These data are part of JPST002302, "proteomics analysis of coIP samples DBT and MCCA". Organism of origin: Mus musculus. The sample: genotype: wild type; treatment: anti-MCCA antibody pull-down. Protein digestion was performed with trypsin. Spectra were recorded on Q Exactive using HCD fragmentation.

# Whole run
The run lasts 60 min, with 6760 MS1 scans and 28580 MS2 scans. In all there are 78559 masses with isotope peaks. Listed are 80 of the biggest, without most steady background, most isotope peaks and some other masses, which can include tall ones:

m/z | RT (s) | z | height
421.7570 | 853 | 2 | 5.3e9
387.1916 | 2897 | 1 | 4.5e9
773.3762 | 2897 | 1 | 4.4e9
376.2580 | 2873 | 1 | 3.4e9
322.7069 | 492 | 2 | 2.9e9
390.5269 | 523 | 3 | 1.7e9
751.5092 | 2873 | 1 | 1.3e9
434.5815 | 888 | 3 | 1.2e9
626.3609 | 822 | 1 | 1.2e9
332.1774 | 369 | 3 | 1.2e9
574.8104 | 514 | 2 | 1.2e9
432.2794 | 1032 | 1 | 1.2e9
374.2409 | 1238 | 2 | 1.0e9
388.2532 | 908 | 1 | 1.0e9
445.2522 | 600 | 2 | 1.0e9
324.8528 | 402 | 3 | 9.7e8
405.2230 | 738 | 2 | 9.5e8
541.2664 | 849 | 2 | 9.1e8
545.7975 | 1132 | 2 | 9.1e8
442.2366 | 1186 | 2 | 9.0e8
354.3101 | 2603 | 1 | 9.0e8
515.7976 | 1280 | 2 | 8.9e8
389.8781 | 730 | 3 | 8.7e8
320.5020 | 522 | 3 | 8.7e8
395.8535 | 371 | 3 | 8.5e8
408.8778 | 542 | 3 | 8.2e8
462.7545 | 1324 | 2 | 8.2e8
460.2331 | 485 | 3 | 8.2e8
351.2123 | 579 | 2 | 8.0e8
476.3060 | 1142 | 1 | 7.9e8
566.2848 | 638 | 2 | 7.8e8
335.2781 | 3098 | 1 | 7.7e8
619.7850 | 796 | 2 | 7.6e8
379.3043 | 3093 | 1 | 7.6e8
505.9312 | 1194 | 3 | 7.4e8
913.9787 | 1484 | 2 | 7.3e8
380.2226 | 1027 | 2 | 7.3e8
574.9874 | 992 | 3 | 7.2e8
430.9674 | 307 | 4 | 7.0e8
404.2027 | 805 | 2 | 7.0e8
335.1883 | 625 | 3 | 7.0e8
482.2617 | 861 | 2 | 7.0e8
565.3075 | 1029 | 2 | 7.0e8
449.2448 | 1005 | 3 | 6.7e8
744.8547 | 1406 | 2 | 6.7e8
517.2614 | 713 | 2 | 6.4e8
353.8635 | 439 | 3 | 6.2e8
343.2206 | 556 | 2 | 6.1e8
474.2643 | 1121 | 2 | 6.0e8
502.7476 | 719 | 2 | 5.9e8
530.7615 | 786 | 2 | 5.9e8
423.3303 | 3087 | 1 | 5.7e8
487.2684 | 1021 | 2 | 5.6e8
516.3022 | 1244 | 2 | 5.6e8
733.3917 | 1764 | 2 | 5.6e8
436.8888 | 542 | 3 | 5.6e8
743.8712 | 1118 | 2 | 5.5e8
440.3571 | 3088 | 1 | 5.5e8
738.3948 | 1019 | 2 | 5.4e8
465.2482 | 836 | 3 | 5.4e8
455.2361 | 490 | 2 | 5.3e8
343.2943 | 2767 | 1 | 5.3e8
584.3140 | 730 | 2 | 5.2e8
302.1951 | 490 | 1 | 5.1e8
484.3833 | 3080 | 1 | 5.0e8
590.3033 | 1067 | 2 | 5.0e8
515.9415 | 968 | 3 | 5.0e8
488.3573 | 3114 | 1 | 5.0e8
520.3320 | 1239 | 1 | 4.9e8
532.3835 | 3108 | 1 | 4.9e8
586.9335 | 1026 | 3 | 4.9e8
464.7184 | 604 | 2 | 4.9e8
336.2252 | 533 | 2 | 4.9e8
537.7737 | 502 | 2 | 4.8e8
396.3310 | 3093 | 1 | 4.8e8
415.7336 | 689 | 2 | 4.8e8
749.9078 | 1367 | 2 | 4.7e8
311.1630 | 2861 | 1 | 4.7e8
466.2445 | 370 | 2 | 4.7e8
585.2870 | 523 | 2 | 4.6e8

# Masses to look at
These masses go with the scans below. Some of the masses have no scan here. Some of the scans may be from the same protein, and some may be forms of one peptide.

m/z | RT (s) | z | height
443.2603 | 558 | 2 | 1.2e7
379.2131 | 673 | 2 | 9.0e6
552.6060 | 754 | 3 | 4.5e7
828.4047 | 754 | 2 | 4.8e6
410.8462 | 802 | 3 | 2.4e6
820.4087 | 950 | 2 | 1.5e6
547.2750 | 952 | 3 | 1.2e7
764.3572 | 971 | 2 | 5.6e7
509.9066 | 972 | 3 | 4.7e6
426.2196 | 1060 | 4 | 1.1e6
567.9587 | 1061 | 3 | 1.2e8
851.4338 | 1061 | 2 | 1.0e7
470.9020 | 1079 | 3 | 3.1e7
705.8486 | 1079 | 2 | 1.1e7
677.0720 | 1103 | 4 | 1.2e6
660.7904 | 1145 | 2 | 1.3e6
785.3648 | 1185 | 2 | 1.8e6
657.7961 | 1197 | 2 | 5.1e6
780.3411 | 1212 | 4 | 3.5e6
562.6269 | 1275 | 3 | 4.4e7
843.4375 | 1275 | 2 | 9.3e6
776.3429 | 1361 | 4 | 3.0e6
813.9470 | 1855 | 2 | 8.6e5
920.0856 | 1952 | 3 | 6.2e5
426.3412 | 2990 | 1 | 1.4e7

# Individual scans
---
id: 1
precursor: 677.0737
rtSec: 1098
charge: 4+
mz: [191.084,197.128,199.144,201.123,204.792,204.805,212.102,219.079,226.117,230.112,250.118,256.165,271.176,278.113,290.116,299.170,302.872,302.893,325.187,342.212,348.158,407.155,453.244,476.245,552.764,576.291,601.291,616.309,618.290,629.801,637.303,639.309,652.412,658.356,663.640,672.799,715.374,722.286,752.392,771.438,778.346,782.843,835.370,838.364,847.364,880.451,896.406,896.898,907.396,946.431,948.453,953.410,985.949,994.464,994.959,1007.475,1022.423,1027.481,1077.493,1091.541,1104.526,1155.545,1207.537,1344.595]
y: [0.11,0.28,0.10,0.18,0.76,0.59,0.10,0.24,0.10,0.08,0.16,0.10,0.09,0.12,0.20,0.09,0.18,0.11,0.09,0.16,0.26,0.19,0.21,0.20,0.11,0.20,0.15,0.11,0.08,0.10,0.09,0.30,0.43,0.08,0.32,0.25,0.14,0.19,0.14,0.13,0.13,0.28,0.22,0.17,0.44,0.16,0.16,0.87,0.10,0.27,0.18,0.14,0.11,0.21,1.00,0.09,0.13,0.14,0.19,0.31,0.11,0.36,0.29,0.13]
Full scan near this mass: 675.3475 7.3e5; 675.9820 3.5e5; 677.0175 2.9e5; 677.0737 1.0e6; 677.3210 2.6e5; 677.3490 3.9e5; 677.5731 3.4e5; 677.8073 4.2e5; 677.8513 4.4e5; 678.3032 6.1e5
Identified fragments:
576.291	y4
778.346	y6
907.396	y7
1022.423	y8
1207.537	y10
1344.595	y11
672.799	y11²⁺
782.843	y13²⁺
847.364	y14²⁺
896.898	y15²⁺
946.431	y16²⁺
994.959	y17²⁺
663.640	y17³⁺
201.123	b2
348.158	b3
618.290	b7
271.176	y2-NH3
838.364	y14-H2O²⁺
985.949	y17-H2O²⁺
290.116	int M(+15.99)AA
299.170	int AAGV
325.187	int AGVP
Peptide call: SIM(+15.99)AAAGVPVVEGYHGKDQ(+0.98)SDQC(+57.02)LR
Match confidence: near certain
Also possible: none

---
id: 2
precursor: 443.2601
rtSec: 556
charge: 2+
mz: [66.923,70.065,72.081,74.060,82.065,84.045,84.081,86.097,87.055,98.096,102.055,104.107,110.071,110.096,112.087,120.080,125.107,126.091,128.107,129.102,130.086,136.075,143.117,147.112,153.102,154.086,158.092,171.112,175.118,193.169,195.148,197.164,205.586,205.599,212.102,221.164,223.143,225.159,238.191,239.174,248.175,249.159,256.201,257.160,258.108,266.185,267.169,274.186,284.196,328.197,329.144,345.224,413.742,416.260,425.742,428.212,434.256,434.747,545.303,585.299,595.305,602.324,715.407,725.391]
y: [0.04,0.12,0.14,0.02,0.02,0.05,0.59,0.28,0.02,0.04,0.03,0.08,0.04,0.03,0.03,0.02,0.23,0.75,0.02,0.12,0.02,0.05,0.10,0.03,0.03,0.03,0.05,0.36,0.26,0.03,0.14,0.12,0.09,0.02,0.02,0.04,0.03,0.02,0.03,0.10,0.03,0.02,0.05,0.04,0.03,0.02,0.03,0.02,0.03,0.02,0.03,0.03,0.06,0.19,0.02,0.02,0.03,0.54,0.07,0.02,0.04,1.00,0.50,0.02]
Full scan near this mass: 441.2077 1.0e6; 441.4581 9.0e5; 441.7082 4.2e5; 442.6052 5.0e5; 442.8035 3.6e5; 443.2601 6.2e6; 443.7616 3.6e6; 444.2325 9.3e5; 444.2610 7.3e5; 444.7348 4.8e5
Identified fragments:
175.118	y1
274.186	y2
345.224	y3
416.260	y4
545.303	y5
602.324	y6
715.407	y7
171.112	b1
284.196	b2
158.092	y1-NH3
257.160	y2-NH3
328.197	y3-NH3
585.299	y6-NH3
266.185	b2-H2O
267.169	b2-NH3
595.305	b6-NH3
143.117	a1
256.201	a2
434.256	parent-H2O²⁺
434.747	parent-NH3²⁺
258.108	int GEA
329.144	int GEAA
72.081	immonium V
84.045	immonium E-H2O
84.081	immonium K-NH3
86.097	immonium L/I
102.055	immonium E
112.087	immonium R-NH3
Peptide call: (+42.01)-KLGEAAVR
Match confidence: very likely
Also possible: none

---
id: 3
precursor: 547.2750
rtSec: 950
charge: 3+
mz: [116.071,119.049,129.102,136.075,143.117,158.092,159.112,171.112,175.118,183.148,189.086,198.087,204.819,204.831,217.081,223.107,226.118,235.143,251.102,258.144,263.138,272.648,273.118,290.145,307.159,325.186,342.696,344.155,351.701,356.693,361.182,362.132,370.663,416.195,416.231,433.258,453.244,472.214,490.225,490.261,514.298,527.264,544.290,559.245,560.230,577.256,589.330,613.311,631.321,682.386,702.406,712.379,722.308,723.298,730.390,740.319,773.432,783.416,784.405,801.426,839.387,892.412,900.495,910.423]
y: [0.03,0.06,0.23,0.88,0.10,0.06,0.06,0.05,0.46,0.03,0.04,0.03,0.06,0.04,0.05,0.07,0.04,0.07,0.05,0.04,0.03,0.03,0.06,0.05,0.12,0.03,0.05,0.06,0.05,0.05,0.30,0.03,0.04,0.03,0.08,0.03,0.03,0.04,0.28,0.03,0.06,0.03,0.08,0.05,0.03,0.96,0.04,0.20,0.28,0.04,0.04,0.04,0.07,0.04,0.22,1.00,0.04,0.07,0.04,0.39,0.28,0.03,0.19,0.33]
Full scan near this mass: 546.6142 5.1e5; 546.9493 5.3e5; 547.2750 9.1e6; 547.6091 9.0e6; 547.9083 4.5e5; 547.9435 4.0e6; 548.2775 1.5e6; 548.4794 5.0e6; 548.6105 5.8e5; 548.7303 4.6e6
Identified fragments:
175.118	y1
290.145	y2
361.182	y3
490.225	y4
577.256	y5
740.319	y6
370.663	y6²⁺
839.387	y7
910.423	y8
416.231	b4
544.290	b5
272.648	b5²⁺
631.321	b6
730.390	b7
801.426	b8
900.495	b9
158.092	y1-NH3
273.118	y2-NH3
344.155	y3-NH3
472.214	y4-H2O
559.245	y5-H2O
560.230	y5-NH3
722.308	y6-H2O
723.298	y6-NH3
892.412	y8-H2O
527.264	b5-NH3
613.311	b6-H2O
307.159	b6-H2O²⁺
712.379	b7-H2O
356.693	b7-H2O²⁺
783.416	b8-H2O
784.405	b8-NH3
773.432	a8
143.117	int VA-CO
171.112	int VA
189.086	int SE-CO
217.081	int SE
223.107	int YS-CO
235.143	int VY-CO
251.102	int YS
258.144	int SVA
263.138	int VY
416.195	int MGVQ
136.075	immonium Y
Peptide call: KMGVQSVAVYSEADR
Match confidence: near certain
Also possible: none

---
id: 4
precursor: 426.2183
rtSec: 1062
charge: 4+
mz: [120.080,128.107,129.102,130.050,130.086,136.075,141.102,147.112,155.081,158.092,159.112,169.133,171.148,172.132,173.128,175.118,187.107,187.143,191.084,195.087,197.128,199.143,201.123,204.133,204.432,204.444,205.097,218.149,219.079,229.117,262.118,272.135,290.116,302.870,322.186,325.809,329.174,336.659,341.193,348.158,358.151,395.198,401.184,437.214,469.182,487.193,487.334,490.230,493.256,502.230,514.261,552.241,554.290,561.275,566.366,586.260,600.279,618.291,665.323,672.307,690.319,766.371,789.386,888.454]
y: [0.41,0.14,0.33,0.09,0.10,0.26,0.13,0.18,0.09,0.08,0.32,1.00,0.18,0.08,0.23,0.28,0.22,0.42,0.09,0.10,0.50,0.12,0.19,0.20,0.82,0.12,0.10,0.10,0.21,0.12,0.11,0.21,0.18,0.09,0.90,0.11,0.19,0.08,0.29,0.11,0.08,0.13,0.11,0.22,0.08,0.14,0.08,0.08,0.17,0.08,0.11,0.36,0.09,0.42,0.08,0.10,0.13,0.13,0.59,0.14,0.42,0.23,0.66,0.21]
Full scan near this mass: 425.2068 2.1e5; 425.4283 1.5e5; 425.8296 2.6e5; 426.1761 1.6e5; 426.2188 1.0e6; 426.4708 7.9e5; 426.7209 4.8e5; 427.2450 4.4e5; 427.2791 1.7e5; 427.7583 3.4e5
Relative to scan 1, this peptide measures about 1003.42 Da lighter. Shared peaks include that scan's b2, b3 and b7. Moved by the same mass, divided by the ion's charge: scan 1's y15²⁺ to 395.198 (y7²⁺ here), y17²⁺ to 493.256 (y9²⁺ here), y17³⁺ to 329.174 (y9³⁺ here).
Identified fragments:
147.112	y1
204.133	y2
341.193	y3
690.319	y6
789.386	y7
395.198	y7²⁺
888.454	y8
493.256	y9²⁺
329.174	y9³⁺
201.123	b2
348.158	b3
490.230	b5
618.291	b7
129.102	y1-H2O
130.086	y1-NH3
187.107	y2-NH3
672.307	y6-H2O
336.659	y6-H2O²⁺
401.184	b4-H2O
554.290	b7-CH4SO
600.279	b7-H2O
173.128	a2
290.116	int M(+15.99)AA
358.151	int GYH
487.193	int EGYH
136.075	immonium Y
Peptide call: SIM(+15.99)AAAGVPVVEGYHGK
Match confidence: very likely
Also possible: none

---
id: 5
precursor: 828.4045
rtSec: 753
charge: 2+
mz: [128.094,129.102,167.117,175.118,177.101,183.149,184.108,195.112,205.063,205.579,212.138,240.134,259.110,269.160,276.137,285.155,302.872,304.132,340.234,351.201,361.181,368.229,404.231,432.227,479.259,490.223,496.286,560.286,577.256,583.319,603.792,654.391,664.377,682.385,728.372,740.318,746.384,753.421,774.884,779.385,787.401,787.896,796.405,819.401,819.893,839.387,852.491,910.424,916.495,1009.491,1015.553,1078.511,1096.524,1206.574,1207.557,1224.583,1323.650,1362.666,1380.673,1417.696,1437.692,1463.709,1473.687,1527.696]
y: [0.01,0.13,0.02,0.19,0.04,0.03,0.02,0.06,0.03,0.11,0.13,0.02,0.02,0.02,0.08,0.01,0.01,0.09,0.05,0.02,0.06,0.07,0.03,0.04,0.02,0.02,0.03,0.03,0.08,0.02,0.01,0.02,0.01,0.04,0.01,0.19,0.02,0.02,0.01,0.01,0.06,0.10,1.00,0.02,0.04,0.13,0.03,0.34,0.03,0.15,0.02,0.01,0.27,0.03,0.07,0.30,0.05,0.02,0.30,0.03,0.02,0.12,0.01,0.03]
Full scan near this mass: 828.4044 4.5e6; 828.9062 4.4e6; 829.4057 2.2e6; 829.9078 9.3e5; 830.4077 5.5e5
Against scan 3, the neutral mass is about 15.99 Da heavier. Recurring here: scan 3's y1, y3, y4, y5, y6, y7 and y8. Moved by the same mass: that scan's b4 to 432.227, b5 to 560.286, b7 to 746.384, b9 to 916.495.
Identified fragments:
175.118	y1
361.181	y3
490.223	y4
577.256	y5
740.318	y6
839.387	y7
910.424	y8
1009.491	y9
1096.524	y10
1224.583	y11
1323.650	y12
1380.673	y13
1527.696	y14
276.137	b2
432.227	b4
560.286	b5
746.384	b7
916.495	b9
1078.511	y10-H2O
1206.574	y11-H2O
1207.557	y11-NH3
603.792	y11-H2O²⁺
1362.666	y13-H2O
1463.709	y14-CH4SO
212.138	b2-CH4SO
259.110	b2-NH3
269.160	b3-CH4SO
368.229	b4-CH4SO
496.286	b5-CH4SO
583.319	b6-CH4SO
682.385	b7-CH4SO
728.372	b7-H2O
753.421	b8-CH4SO
852.491	b9-CH4SO
1015.553	b10-CH4SO
1417.696	b14-CH4SO
404.231	a4
796.405	parent-CH4SO²⁺
819.401	parent-H2O²⁺
819.893	parent-NH3²⁺
205.063	int M(+15.99)G
285.155	int GVQ
304.132	int M(+15.99)GV
Peptide call: KM(+15.99)GVQSVAVYSEADR
Match confidence: near certain
Also possible: none

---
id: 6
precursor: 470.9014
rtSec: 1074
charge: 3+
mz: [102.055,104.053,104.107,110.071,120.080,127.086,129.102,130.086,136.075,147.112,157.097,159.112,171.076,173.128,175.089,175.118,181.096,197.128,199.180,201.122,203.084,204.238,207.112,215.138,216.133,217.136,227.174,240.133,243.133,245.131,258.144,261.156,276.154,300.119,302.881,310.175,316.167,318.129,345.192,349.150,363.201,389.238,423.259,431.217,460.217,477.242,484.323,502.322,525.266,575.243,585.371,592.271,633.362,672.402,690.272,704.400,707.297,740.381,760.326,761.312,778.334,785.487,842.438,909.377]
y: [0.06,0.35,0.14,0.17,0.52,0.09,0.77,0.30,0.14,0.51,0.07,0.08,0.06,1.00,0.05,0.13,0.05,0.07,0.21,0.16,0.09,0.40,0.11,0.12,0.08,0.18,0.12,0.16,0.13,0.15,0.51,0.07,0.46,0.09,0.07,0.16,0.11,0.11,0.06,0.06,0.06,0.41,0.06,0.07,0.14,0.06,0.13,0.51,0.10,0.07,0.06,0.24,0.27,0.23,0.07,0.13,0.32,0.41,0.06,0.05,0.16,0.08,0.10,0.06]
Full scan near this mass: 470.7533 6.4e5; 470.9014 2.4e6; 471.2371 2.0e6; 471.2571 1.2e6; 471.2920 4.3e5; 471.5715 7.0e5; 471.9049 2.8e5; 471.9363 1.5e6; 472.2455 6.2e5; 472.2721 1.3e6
Identified fragments:
147.112	y1
276.154	y2
389.238	y3
502.322	y4
633.362	y5
704.400	y6
216.133	b2
363.201	b3
477.242	b4
592.271	b5
707.297	b6
778.334	b7
909.377	b8
129.102	y1-H2O
130.086	y1-NH3
258.144	y2-H2O
345.192	b3-H2O
460.217	b4-NH3
575.243	b5-NH3
690.272	b6-NH3
760.326	b7-H2O
761.312	b7-NH3
175.089	int AM-CO
199.180	int LI-CO
203.084	int AM
215.138	int IE-CO
217.136	int ML-CO
227.174	int LI
243.133	int IE
245.131	int ML
316.167	int AML
349.150	int SFN
102.055	immonium E
104.053	immonium M
120.080	immonium F
Peptide call: KSFNDDAMLIEK
Match confidence: near certain
Also possible: none

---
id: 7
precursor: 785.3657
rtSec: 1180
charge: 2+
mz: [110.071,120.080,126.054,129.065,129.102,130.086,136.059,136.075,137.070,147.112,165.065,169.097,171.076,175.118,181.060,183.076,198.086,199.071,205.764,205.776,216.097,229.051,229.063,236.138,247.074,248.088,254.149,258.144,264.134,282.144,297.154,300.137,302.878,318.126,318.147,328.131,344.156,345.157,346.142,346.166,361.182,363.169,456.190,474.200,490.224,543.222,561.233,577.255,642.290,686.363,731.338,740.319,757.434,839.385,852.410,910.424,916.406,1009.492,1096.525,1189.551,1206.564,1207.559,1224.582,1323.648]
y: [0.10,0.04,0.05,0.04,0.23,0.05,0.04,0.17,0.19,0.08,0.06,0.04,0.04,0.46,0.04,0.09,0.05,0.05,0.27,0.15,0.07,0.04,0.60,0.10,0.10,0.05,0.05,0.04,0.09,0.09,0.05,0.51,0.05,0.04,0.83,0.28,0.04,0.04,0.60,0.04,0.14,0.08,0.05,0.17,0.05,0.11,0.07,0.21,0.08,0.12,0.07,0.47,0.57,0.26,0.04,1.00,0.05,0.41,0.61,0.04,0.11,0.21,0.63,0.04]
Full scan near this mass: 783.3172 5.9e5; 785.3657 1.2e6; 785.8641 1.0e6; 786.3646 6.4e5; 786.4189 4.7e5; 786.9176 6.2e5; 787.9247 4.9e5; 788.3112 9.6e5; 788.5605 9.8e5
Compared with scan 5, the neutral mass is about 86.08 Da lighter. The peaks in common include scan 5's y5, y6, y7, y8, y9, y10, y11 and y12. Moved by the same mass: that scan's b4 to 346.142 (b3 here), b5 to 474.200 (b4 here).
Identified fragments:
175.118	y1
361.182	y3
490.224	y4
577.255	y5
740.319	y6
839.385	y7
910.424	y8
1009.492	y9
1096.525	y10
1224.582	y11
1323.648	y12
247.074	b2
346.142	b3
474.200	b4
561.233	b5
731.338	b7
344.156	y3-NH3
1206.564	y11-H2O
1207.559	y11-NH3
183.076	b2-CH4SO
229.063	b2-H2O
282.144	b3-CH4SO
328.131	b3-H2O
456.190	b4-H2O
543.222	b5-H2O
642.290	b6-H2O
318.147	a3
198.086	int QS-H2O
216.097	int QS
258.144	int SVA
136.075	immonium Y
Peptide call: (+42.01)-M(+15.99)GVQSVAVYSEADR
Match confidence: near certain
Also possible: none

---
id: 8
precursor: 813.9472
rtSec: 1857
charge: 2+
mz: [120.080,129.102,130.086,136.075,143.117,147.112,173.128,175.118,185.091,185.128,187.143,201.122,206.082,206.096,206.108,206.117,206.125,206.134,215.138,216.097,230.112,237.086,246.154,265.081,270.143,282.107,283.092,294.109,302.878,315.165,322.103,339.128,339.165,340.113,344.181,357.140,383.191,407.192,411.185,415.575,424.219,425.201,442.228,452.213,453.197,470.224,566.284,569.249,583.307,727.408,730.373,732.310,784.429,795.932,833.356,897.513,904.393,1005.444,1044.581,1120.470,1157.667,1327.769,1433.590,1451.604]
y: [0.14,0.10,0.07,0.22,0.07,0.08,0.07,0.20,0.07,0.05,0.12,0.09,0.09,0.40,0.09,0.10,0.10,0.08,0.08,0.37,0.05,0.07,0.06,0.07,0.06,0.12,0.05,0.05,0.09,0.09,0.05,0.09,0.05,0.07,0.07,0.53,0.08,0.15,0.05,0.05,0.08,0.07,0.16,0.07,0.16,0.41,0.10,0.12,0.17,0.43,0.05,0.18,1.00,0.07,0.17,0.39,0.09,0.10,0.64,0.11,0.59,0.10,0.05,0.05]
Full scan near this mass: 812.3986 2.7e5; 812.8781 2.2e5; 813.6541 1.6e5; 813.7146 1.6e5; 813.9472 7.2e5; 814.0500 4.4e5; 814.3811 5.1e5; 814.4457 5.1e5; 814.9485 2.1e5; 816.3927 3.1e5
Identified fragments:
175.118	y1
727.408	y7
784.429	y8
897.513	y9
1044.581	y10
1157.667	y11
1327.769	y13
357.140	b3
470.224	b4
583.307	b5
730.373	b6
282.107	b2-H2O
283.092	b2-NH3
339.128	b3-H2O
340.113	b3-NH3
452.213	b4-H2O
453.197	b4-NH3
566.284	b5-NH3
442.228	a4
185.091	int PS
185.128	int AI
339.165	int GPPS
120.080	immonium F
Peptide call: (+42.01)-QEGIIFIGPPSSAIR
Match confidence: long shot
Also possible: none

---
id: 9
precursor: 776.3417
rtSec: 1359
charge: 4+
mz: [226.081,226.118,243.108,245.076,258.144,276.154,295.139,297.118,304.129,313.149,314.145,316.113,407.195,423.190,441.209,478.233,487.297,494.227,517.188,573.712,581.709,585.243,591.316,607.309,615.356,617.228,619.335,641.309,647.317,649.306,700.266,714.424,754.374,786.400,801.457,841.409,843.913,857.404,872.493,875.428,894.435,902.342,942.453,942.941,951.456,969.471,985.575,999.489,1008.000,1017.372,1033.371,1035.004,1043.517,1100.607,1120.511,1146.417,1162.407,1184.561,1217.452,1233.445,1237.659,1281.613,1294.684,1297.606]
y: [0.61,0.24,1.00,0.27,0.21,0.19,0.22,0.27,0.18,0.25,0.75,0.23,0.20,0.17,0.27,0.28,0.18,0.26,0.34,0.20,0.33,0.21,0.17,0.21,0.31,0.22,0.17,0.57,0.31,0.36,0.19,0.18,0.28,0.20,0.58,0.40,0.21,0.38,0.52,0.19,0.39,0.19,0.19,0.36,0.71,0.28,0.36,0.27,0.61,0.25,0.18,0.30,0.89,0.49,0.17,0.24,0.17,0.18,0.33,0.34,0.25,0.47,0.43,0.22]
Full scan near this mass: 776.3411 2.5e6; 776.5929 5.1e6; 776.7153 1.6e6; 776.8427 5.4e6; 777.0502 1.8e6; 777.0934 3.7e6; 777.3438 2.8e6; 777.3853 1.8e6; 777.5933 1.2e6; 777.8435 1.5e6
Identified fragments:
276.154	y2
407.195	y3
478.233	y4
591.316	y5
754.374	y6
841.409	y7
969.471	y8
1184.561	y10
1281.613	y11
641.309	y11²⁺
585.243	b5
700.266	b6
1033.371	b9
517.188	b9²⁺
1162.407	b10
581.709	b10²⁺
1233.445	b11
617.228	b11²⁺
258.144	y2-H2O
951.456	y8-H2O
226.118	int GPA
295.139	int PSQ-H2O
313.149	int PSQ
316.113	int ADE
441.209	int PSQQ
Peptide call: NSM(+15.99)HVDM(+15.99)ADEAYSIGPAPSQQSYLAMEK
Match confidence: near certain
Also possible: none

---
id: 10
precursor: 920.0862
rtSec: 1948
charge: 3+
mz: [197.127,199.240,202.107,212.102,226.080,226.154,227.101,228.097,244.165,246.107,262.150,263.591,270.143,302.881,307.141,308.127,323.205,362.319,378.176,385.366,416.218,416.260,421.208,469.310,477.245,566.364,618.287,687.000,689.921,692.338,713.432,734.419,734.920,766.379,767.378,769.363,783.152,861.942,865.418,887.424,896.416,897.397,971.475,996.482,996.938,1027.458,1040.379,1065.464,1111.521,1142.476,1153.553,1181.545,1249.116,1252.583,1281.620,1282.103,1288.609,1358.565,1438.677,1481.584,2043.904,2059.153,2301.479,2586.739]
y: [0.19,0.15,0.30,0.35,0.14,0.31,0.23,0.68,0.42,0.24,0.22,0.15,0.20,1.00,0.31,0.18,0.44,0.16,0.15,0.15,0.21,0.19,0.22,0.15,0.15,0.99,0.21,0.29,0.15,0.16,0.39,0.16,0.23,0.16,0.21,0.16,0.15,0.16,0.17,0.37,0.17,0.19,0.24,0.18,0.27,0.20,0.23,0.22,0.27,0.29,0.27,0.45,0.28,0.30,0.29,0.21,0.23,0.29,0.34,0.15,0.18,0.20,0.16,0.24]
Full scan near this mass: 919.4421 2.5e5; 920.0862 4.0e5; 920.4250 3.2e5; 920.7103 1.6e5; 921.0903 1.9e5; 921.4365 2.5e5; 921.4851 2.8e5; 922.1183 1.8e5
Identified fragments:
307.141	y2
767.378	y6
896.416	y7
1027.458	y8
1142.476	y9
1358.565	y11
996.938	y17²⁺
1065.464	y18²⁺
246.107	b3
766.379	b8
202.107	y3-NH3²⁺
228.097	b3-H2O
692.338	b14-NH3²⁺
Peptide call: SSAAQAIHPGYGFLSEN(+0.98)MEFAELC(+57.02)K
Match confidence: very likely
Also possible: none

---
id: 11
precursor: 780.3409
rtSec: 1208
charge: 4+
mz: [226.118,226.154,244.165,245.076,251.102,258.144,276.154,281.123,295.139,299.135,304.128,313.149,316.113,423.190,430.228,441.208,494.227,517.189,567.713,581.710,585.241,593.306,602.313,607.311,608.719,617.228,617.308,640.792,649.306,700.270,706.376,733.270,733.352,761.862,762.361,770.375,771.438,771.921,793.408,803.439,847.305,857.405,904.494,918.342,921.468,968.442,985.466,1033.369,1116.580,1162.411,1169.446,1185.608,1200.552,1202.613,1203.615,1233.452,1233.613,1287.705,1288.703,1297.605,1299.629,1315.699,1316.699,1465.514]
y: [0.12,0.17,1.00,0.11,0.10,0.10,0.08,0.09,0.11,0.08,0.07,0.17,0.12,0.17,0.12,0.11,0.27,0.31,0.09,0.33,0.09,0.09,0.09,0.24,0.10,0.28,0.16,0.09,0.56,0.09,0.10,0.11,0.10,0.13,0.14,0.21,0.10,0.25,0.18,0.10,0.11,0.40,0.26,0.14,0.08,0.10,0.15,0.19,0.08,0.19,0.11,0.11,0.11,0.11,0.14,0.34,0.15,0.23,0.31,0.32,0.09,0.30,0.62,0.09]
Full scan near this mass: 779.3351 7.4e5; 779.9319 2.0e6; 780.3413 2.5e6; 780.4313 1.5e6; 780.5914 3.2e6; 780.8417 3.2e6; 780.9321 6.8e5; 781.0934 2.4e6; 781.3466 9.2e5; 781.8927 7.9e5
Identified fragments:
276.154	y2
423.190	y3
494.227	y4
607.311	y5
770.375	y6
857.405	y7
985.466	y8
1200.552	y10
1297.605	y11
649.306	y11²⁺
733.352	y13²⁺
761.862	y14²⁺
847.305	b7
918.342	b8
1033.369	b9
517.189	b9²⁺
1162.411	b10
581.710	b10²⁺
1233.452	b11
617.228	b11²⁺
258.144	y2-H2O
430.228	y4-CH4SO
706.376	y6-CH4SO
793.408	y7-CH4SO
921.468	y8-CH4SO
968.442	y8-NH3
1233.613	y11-CH4SO
617.308	y11-CH4SO²⁺
640.792	y11-NH3²⁺
608.719	b11-NH3²⁺
733.270	b13-H2O²⁺
226.118	int GPA
245.076	int DE
251.102	int YS
295.139	int PSQ-H2O
313.149	int PSQ
316.113	int ADE
441.208	int PSQQ
762.361	y14²⁺ isotope
Peptide call: NSM(+31.99)HVDMADEAYSIGPAPSQQSYLAM(+15.99)EK
Match confidence: toss-up
Also possible: NSMHVDM(+31.99)ADEAYSIGPAPSQQSYLAM(+15.99)EK (long shot)
The fragments leave the site open.

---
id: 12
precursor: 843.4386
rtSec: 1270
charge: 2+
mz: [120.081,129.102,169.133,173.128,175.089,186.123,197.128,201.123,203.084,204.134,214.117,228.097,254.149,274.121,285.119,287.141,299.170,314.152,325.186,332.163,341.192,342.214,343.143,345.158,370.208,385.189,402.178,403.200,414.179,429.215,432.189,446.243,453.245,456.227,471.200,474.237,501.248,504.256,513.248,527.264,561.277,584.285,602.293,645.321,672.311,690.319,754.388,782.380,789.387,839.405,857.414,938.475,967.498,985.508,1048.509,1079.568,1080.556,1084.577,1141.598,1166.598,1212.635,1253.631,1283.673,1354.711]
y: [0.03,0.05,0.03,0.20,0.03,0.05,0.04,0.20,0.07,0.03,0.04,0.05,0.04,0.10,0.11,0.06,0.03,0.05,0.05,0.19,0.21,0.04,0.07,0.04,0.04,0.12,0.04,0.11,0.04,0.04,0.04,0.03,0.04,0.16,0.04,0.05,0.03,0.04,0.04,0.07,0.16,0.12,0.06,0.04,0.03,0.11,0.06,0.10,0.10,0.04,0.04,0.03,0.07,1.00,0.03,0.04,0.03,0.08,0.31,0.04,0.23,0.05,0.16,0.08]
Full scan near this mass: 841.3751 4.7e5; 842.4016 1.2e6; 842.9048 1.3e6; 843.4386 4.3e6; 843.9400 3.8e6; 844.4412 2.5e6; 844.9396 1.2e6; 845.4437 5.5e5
Against scan 4, the neutral mass is about 15.98 Da lighter. Recurring here: that scan's b2, y2, y3, y6 and y7. Moved by the same mass: scan 4's b5 to 474.237.
Identified fragments:
204.134	y2
341.192	y3
504.256	y4
561.277	y5
690.319	y6
789.387	y7
985.508	y9
1084.577	y10
1141.598	y11
1212.635	y12
1283.673	y13
1354.711	y14
201.123	b2
332.163	b3
403.200	b4
474.237	b5
602.293	b7
129.102	y1-H2O
186.123	y2-H2O
672.311	y6-H2O
967.498	y9-H2O
314.152	b3-H2O
385.189	b4-H2O
456.227	b5-H2O
527.264	b6-H2O
584.285	b7-H2O
173.128	a2
446.243	a5
169.133	int VP-CO
175.089	int MA-CO
197.128	int VP
203.084	int MA
214.117	int AAA
254.149	int GVP
274.121	int MAA
299.170	int AAGV
325.186	int AGVP
345.158	int MAAA
645.321	int PVVEGY
Peptide call: SIMAAAGVPVVEGYHGK
Match confidence: near certain
Also possible: none

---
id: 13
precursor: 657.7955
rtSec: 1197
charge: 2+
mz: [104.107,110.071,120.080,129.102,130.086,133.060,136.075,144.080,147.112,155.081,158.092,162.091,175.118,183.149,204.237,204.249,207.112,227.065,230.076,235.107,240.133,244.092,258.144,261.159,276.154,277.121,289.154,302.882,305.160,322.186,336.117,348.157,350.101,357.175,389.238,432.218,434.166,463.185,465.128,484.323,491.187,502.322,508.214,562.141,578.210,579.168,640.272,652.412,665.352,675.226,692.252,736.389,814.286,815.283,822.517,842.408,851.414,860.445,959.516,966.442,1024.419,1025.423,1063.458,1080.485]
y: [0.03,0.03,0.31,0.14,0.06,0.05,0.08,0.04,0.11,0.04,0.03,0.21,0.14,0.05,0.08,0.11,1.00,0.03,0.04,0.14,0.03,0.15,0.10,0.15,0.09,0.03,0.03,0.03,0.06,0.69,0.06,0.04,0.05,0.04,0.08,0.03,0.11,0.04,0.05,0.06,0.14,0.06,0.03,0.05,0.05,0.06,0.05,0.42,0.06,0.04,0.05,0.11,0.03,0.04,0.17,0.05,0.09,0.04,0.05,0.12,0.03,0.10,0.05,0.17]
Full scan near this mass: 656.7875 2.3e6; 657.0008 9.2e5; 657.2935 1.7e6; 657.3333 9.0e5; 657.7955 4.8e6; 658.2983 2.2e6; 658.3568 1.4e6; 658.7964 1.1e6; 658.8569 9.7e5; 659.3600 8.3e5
Against scan 6, this peptide measures about 96.11 Da lighter. Recurring here: that scan's y1, y2, y3 and y4.
Identified fragments:
147.112	y1
276.154	y2
389.238	y3
502.322	y4
665.352	y5
736.389	y6
851.414	y7
966.442	y8
1080.485	y9
235.107	b2
129.102	y1-H2O
130.086	y1-NH3
258.144	y2-H2O
1063.458	y9-NH3
207.112	a2
348.157	int AM(+31.99)L
350.101	int DAM(+31.99)
463.185	int DAM(+31.99)L
465.128	int DDAM(+31.99)
120.080	immonium F
Peptide call: SFNDDAM(+31.99)LIEK
Match confidence: very likely
Also possible: none

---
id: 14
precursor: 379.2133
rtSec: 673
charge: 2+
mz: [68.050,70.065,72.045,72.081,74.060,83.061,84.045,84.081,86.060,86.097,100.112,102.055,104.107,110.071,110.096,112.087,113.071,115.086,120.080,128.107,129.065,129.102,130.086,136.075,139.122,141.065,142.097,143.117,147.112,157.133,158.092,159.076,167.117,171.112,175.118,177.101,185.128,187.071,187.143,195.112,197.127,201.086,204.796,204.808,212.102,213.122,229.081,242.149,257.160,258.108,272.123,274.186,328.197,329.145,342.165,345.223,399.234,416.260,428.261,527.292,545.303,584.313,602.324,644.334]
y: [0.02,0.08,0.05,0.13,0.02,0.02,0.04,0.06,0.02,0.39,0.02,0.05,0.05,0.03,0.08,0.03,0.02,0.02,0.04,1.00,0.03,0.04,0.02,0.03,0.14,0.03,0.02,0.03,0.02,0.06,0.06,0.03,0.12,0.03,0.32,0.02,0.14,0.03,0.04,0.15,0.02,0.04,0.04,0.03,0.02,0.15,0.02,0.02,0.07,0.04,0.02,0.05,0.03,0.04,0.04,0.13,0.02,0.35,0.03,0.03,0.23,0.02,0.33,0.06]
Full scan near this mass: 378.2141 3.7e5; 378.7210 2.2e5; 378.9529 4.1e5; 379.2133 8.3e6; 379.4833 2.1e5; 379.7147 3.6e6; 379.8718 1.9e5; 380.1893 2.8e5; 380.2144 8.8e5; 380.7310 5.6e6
Compared with scan 2, this peptide measures about 128.09 Da lighter. Shared peaks include scan 2's y1, y2, y3, y4, y5 and y6.
Identified fragments:
175.118	y1
274.186	y2
345.223	y3
416.260	y4
545.303	y5
602.324	y6
213.122	b2
342.165	b3
158.092	y1-NH3
257.160	y2-NH3
328.197	y3-NH3
399.234	y4-NH3
527.292	y5-H2O
584.313	y6-H2O
195.112	b2-H2O
128.107	a1
185.128	a2
143.117	int AV-CO
159.076	int GE-CO
171.112	int AV
187.071	int GE
201.086	int EA
242.149	int AAV
258.108	int GEA
272.123	int EAA
329.145	int GEAA
72.081	immonium V
84.045	immonium E-H2O
86.097	immonium L/I
102.055	immonium E
112.087	immonium R-NH3
Peptide call: (+42.01)-LGEAAVR
Match confidence: very likely
Also possible: none

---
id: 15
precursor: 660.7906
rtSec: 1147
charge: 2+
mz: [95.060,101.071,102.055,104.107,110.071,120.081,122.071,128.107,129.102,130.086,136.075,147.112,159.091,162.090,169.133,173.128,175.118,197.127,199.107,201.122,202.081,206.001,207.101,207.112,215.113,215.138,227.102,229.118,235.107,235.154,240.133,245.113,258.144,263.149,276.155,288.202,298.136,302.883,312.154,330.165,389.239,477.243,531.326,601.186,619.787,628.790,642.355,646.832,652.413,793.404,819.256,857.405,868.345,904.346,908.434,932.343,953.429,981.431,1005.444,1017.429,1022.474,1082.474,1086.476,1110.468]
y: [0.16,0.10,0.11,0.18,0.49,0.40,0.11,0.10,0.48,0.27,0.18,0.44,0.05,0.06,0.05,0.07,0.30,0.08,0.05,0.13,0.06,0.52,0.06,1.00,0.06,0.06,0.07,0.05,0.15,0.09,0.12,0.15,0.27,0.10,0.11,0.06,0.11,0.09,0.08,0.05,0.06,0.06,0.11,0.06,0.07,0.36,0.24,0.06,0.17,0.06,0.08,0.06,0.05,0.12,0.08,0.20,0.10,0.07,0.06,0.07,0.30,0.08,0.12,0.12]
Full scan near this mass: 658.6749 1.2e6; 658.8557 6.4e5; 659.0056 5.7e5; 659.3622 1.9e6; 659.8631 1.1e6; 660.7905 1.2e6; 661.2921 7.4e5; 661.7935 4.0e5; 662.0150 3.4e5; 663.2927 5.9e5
Against scan 13, this peptide measures about 5.99 Da heavier. Shared peaks include scan 13's b2, y1, y2 and y3. Shifted by that mass: scan 13's y7 to 857.405, y9 to 1086.476.
Identified fragments:
147.112	y1
276.155	y2
389.239	y3
857.405	y7
1086.476	y9
235.107	b2
601.186	b5
819.256	b7
932.343	b8
129.102	y1-H2O
130.086	y1-NH3
258.144	y2-H2O
793.404	y7-CH4SO
908.434	y8-CH4SO
1022.474	y9-CH4SO
868.345	b8-CH4SO
981.431	b9-CH4SO
1110.468	b10-CH4SO
207.112	a2
904.346	a8
628.790	parent-CH4SO²⁺
102.055	immonium E
120.081	immonium F
Peptide call: SFNDDAM(+15.99)LIEK, carrying a sodium ion in place of a proton (+21.982 Da) at an undetermined site
Match confidence: very likely
Also possible: none

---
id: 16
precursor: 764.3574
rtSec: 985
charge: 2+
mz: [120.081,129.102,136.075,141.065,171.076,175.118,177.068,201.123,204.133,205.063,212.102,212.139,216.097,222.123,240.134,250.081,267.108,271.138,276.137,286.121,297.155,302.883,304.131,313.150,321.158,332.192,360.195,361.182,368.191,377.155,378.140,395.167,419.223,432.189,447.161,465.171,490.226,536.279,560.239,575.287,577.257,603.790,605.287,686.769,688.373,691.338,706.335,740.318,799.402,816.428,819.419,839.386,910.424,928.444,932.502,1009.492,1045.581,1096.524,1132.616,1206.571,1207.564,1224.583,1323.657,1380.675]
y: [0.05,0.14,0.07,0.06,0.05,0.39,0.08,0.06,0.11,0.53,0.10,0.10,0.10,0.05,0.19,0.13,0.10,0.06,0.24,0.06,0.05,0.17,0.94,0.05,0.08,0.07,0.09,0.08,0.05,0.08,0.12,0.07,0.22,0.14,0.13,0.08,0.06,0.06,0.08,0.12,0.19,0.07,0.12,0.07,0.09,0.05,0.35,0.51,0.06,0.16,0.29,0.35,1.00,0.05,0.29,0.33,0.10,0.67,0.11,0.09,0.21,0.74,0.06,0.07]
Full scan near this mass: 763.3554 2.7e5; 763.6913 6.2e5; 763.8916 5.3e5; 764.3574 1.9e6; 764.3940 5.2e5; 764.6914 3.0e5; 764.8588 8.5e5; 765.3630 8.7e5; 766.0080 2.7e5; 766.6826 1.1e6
Relative to scan 7, this peptide measures about 42.02 Da lighter. The peaks in common include that scan's y5, y6, y7, y8, y9, y10, y11 and y12. Moved by the same mass: that scan's b2 to 205.063, b3 to 304.131, b4 to 432.189.
Identified fragments:
175.118	y1
361.182	y3
490.226	y4
577.257	y5
740.318	y6
839.386	y7
910.424	y8
1009.492	y9
1096.524	y10
1224.583	y11
1323.657	y12
1380.675	y13
205.063	b2
304.131	b3
432.189	b4
1206.571	y11-H2O
1207.564	y11-NH3
603.790	y11-H2O²⁺
141.065	b2-CH4SO
240.134	b3-CH4SO
286.121	b3-H2O
368.191	b4-CH4SO
177.068	a2
276.137	a3
216.097	int QS
136.075	immonium Y
Peptide call: M(+15.99)GVQSVAVYSEADR
Match confidence: near certain
Also possible: none

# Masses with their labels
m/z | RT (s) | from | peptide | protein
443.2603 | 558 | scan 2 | (+42.01)-KLGEAAVR | Mccc1
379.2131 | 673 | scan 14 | (+42.01)-LGEAAVR | Mccc1
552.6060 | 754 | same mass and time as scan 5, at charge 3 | KM(+15.99)GVQSVAVYSEADR | Mccc1
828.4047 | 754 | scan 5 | KM(+15.99)GVQSVAVYSEADR | Mccc1
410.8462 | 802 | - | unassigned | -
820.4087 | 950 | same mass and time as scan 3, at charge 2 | KMGVQSVAVYSEADR | Mccc1
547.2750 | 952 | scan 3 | KMGVQSVAVYSEADR | Mccc1
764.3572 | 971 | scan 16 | M(+15.99)GVQSVAVYSEADR | Mccc1
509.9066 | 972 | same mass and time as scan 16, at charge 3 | M(+15.99)GVQSVAVYSEADR | Mccc1
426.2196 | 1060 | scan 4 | SIM(+15.99)AAAGVPVVEGYHGK | Mccc1
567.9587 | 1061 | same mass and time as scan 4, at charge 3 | SIM(+15.99)AAAGVPVVEGYHGK | Mccc1
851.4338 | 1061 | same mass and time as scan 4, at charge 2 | SIM(+15.99)AAAGVPVVEGYHGK | Mccc1
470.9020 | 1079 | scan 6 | KSFNDDAMLIEK | Mccc1
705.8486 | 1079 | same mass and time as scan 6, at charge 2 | KSFNDDAMLIEK | Mccc1
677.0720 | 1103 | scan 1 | SIM(+15.99)AAAGVPVVEGYHGKDQ(+0.98)SDQC(+57.02)LR | Mccc1
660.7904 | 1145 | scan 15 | SFNDDAM(+15.99)LIEK + a sodium ion in place of a proton (+21.982 Da) (site open) | Mccc1
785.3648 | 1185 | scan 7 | (+42.01)-M(+15.99)GVQSVAVYSEADR | Mccc1
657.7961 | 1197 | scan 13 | SFNDDAM(+31.99)LIEK | Mccc1
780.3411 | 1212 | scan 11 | NSM(+31.99)HVDMADEAYSIGPAPSQQSYLAM(+15.99)EK (site uncertain) | Mccc1
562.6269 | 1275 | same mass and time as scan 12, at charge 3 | SIMAAAGVPVVEGYHGK | Mccc1
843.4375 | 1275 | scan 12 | SIMAAAGVPVVEGYHGK | Mccc1
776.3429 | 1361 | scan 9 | NSM(+15.99)HVDM(+15.99)ADEAYSIGPAPSQQSYLAMEK | Mccc1
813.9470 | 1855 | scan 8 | (+42.01)-QEGIIFIGPPSSAIR (only a guess) | Mccc1, if the peptide is right
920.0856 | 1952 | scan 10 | SSAAQAIHPGYGFLSEN(+0.98)MEFAELC(+57.02)K | Mccc1
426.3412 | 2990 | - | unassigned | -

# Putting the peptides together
- Scans 1, 2, 3, 4, 5, 6, 7, 9, 10, 11, 12, 13, 14, 15 and 16: 10 peptides of Methylcrotonoyl-CoA carboxylase subunit alpha, mitochondrial (Mccc1, Q99MR8). These scans cover residues 66-108, 115-139, 164-188, 233-244 and 297-304 of its 717 residues. Scan 8 may belong here too.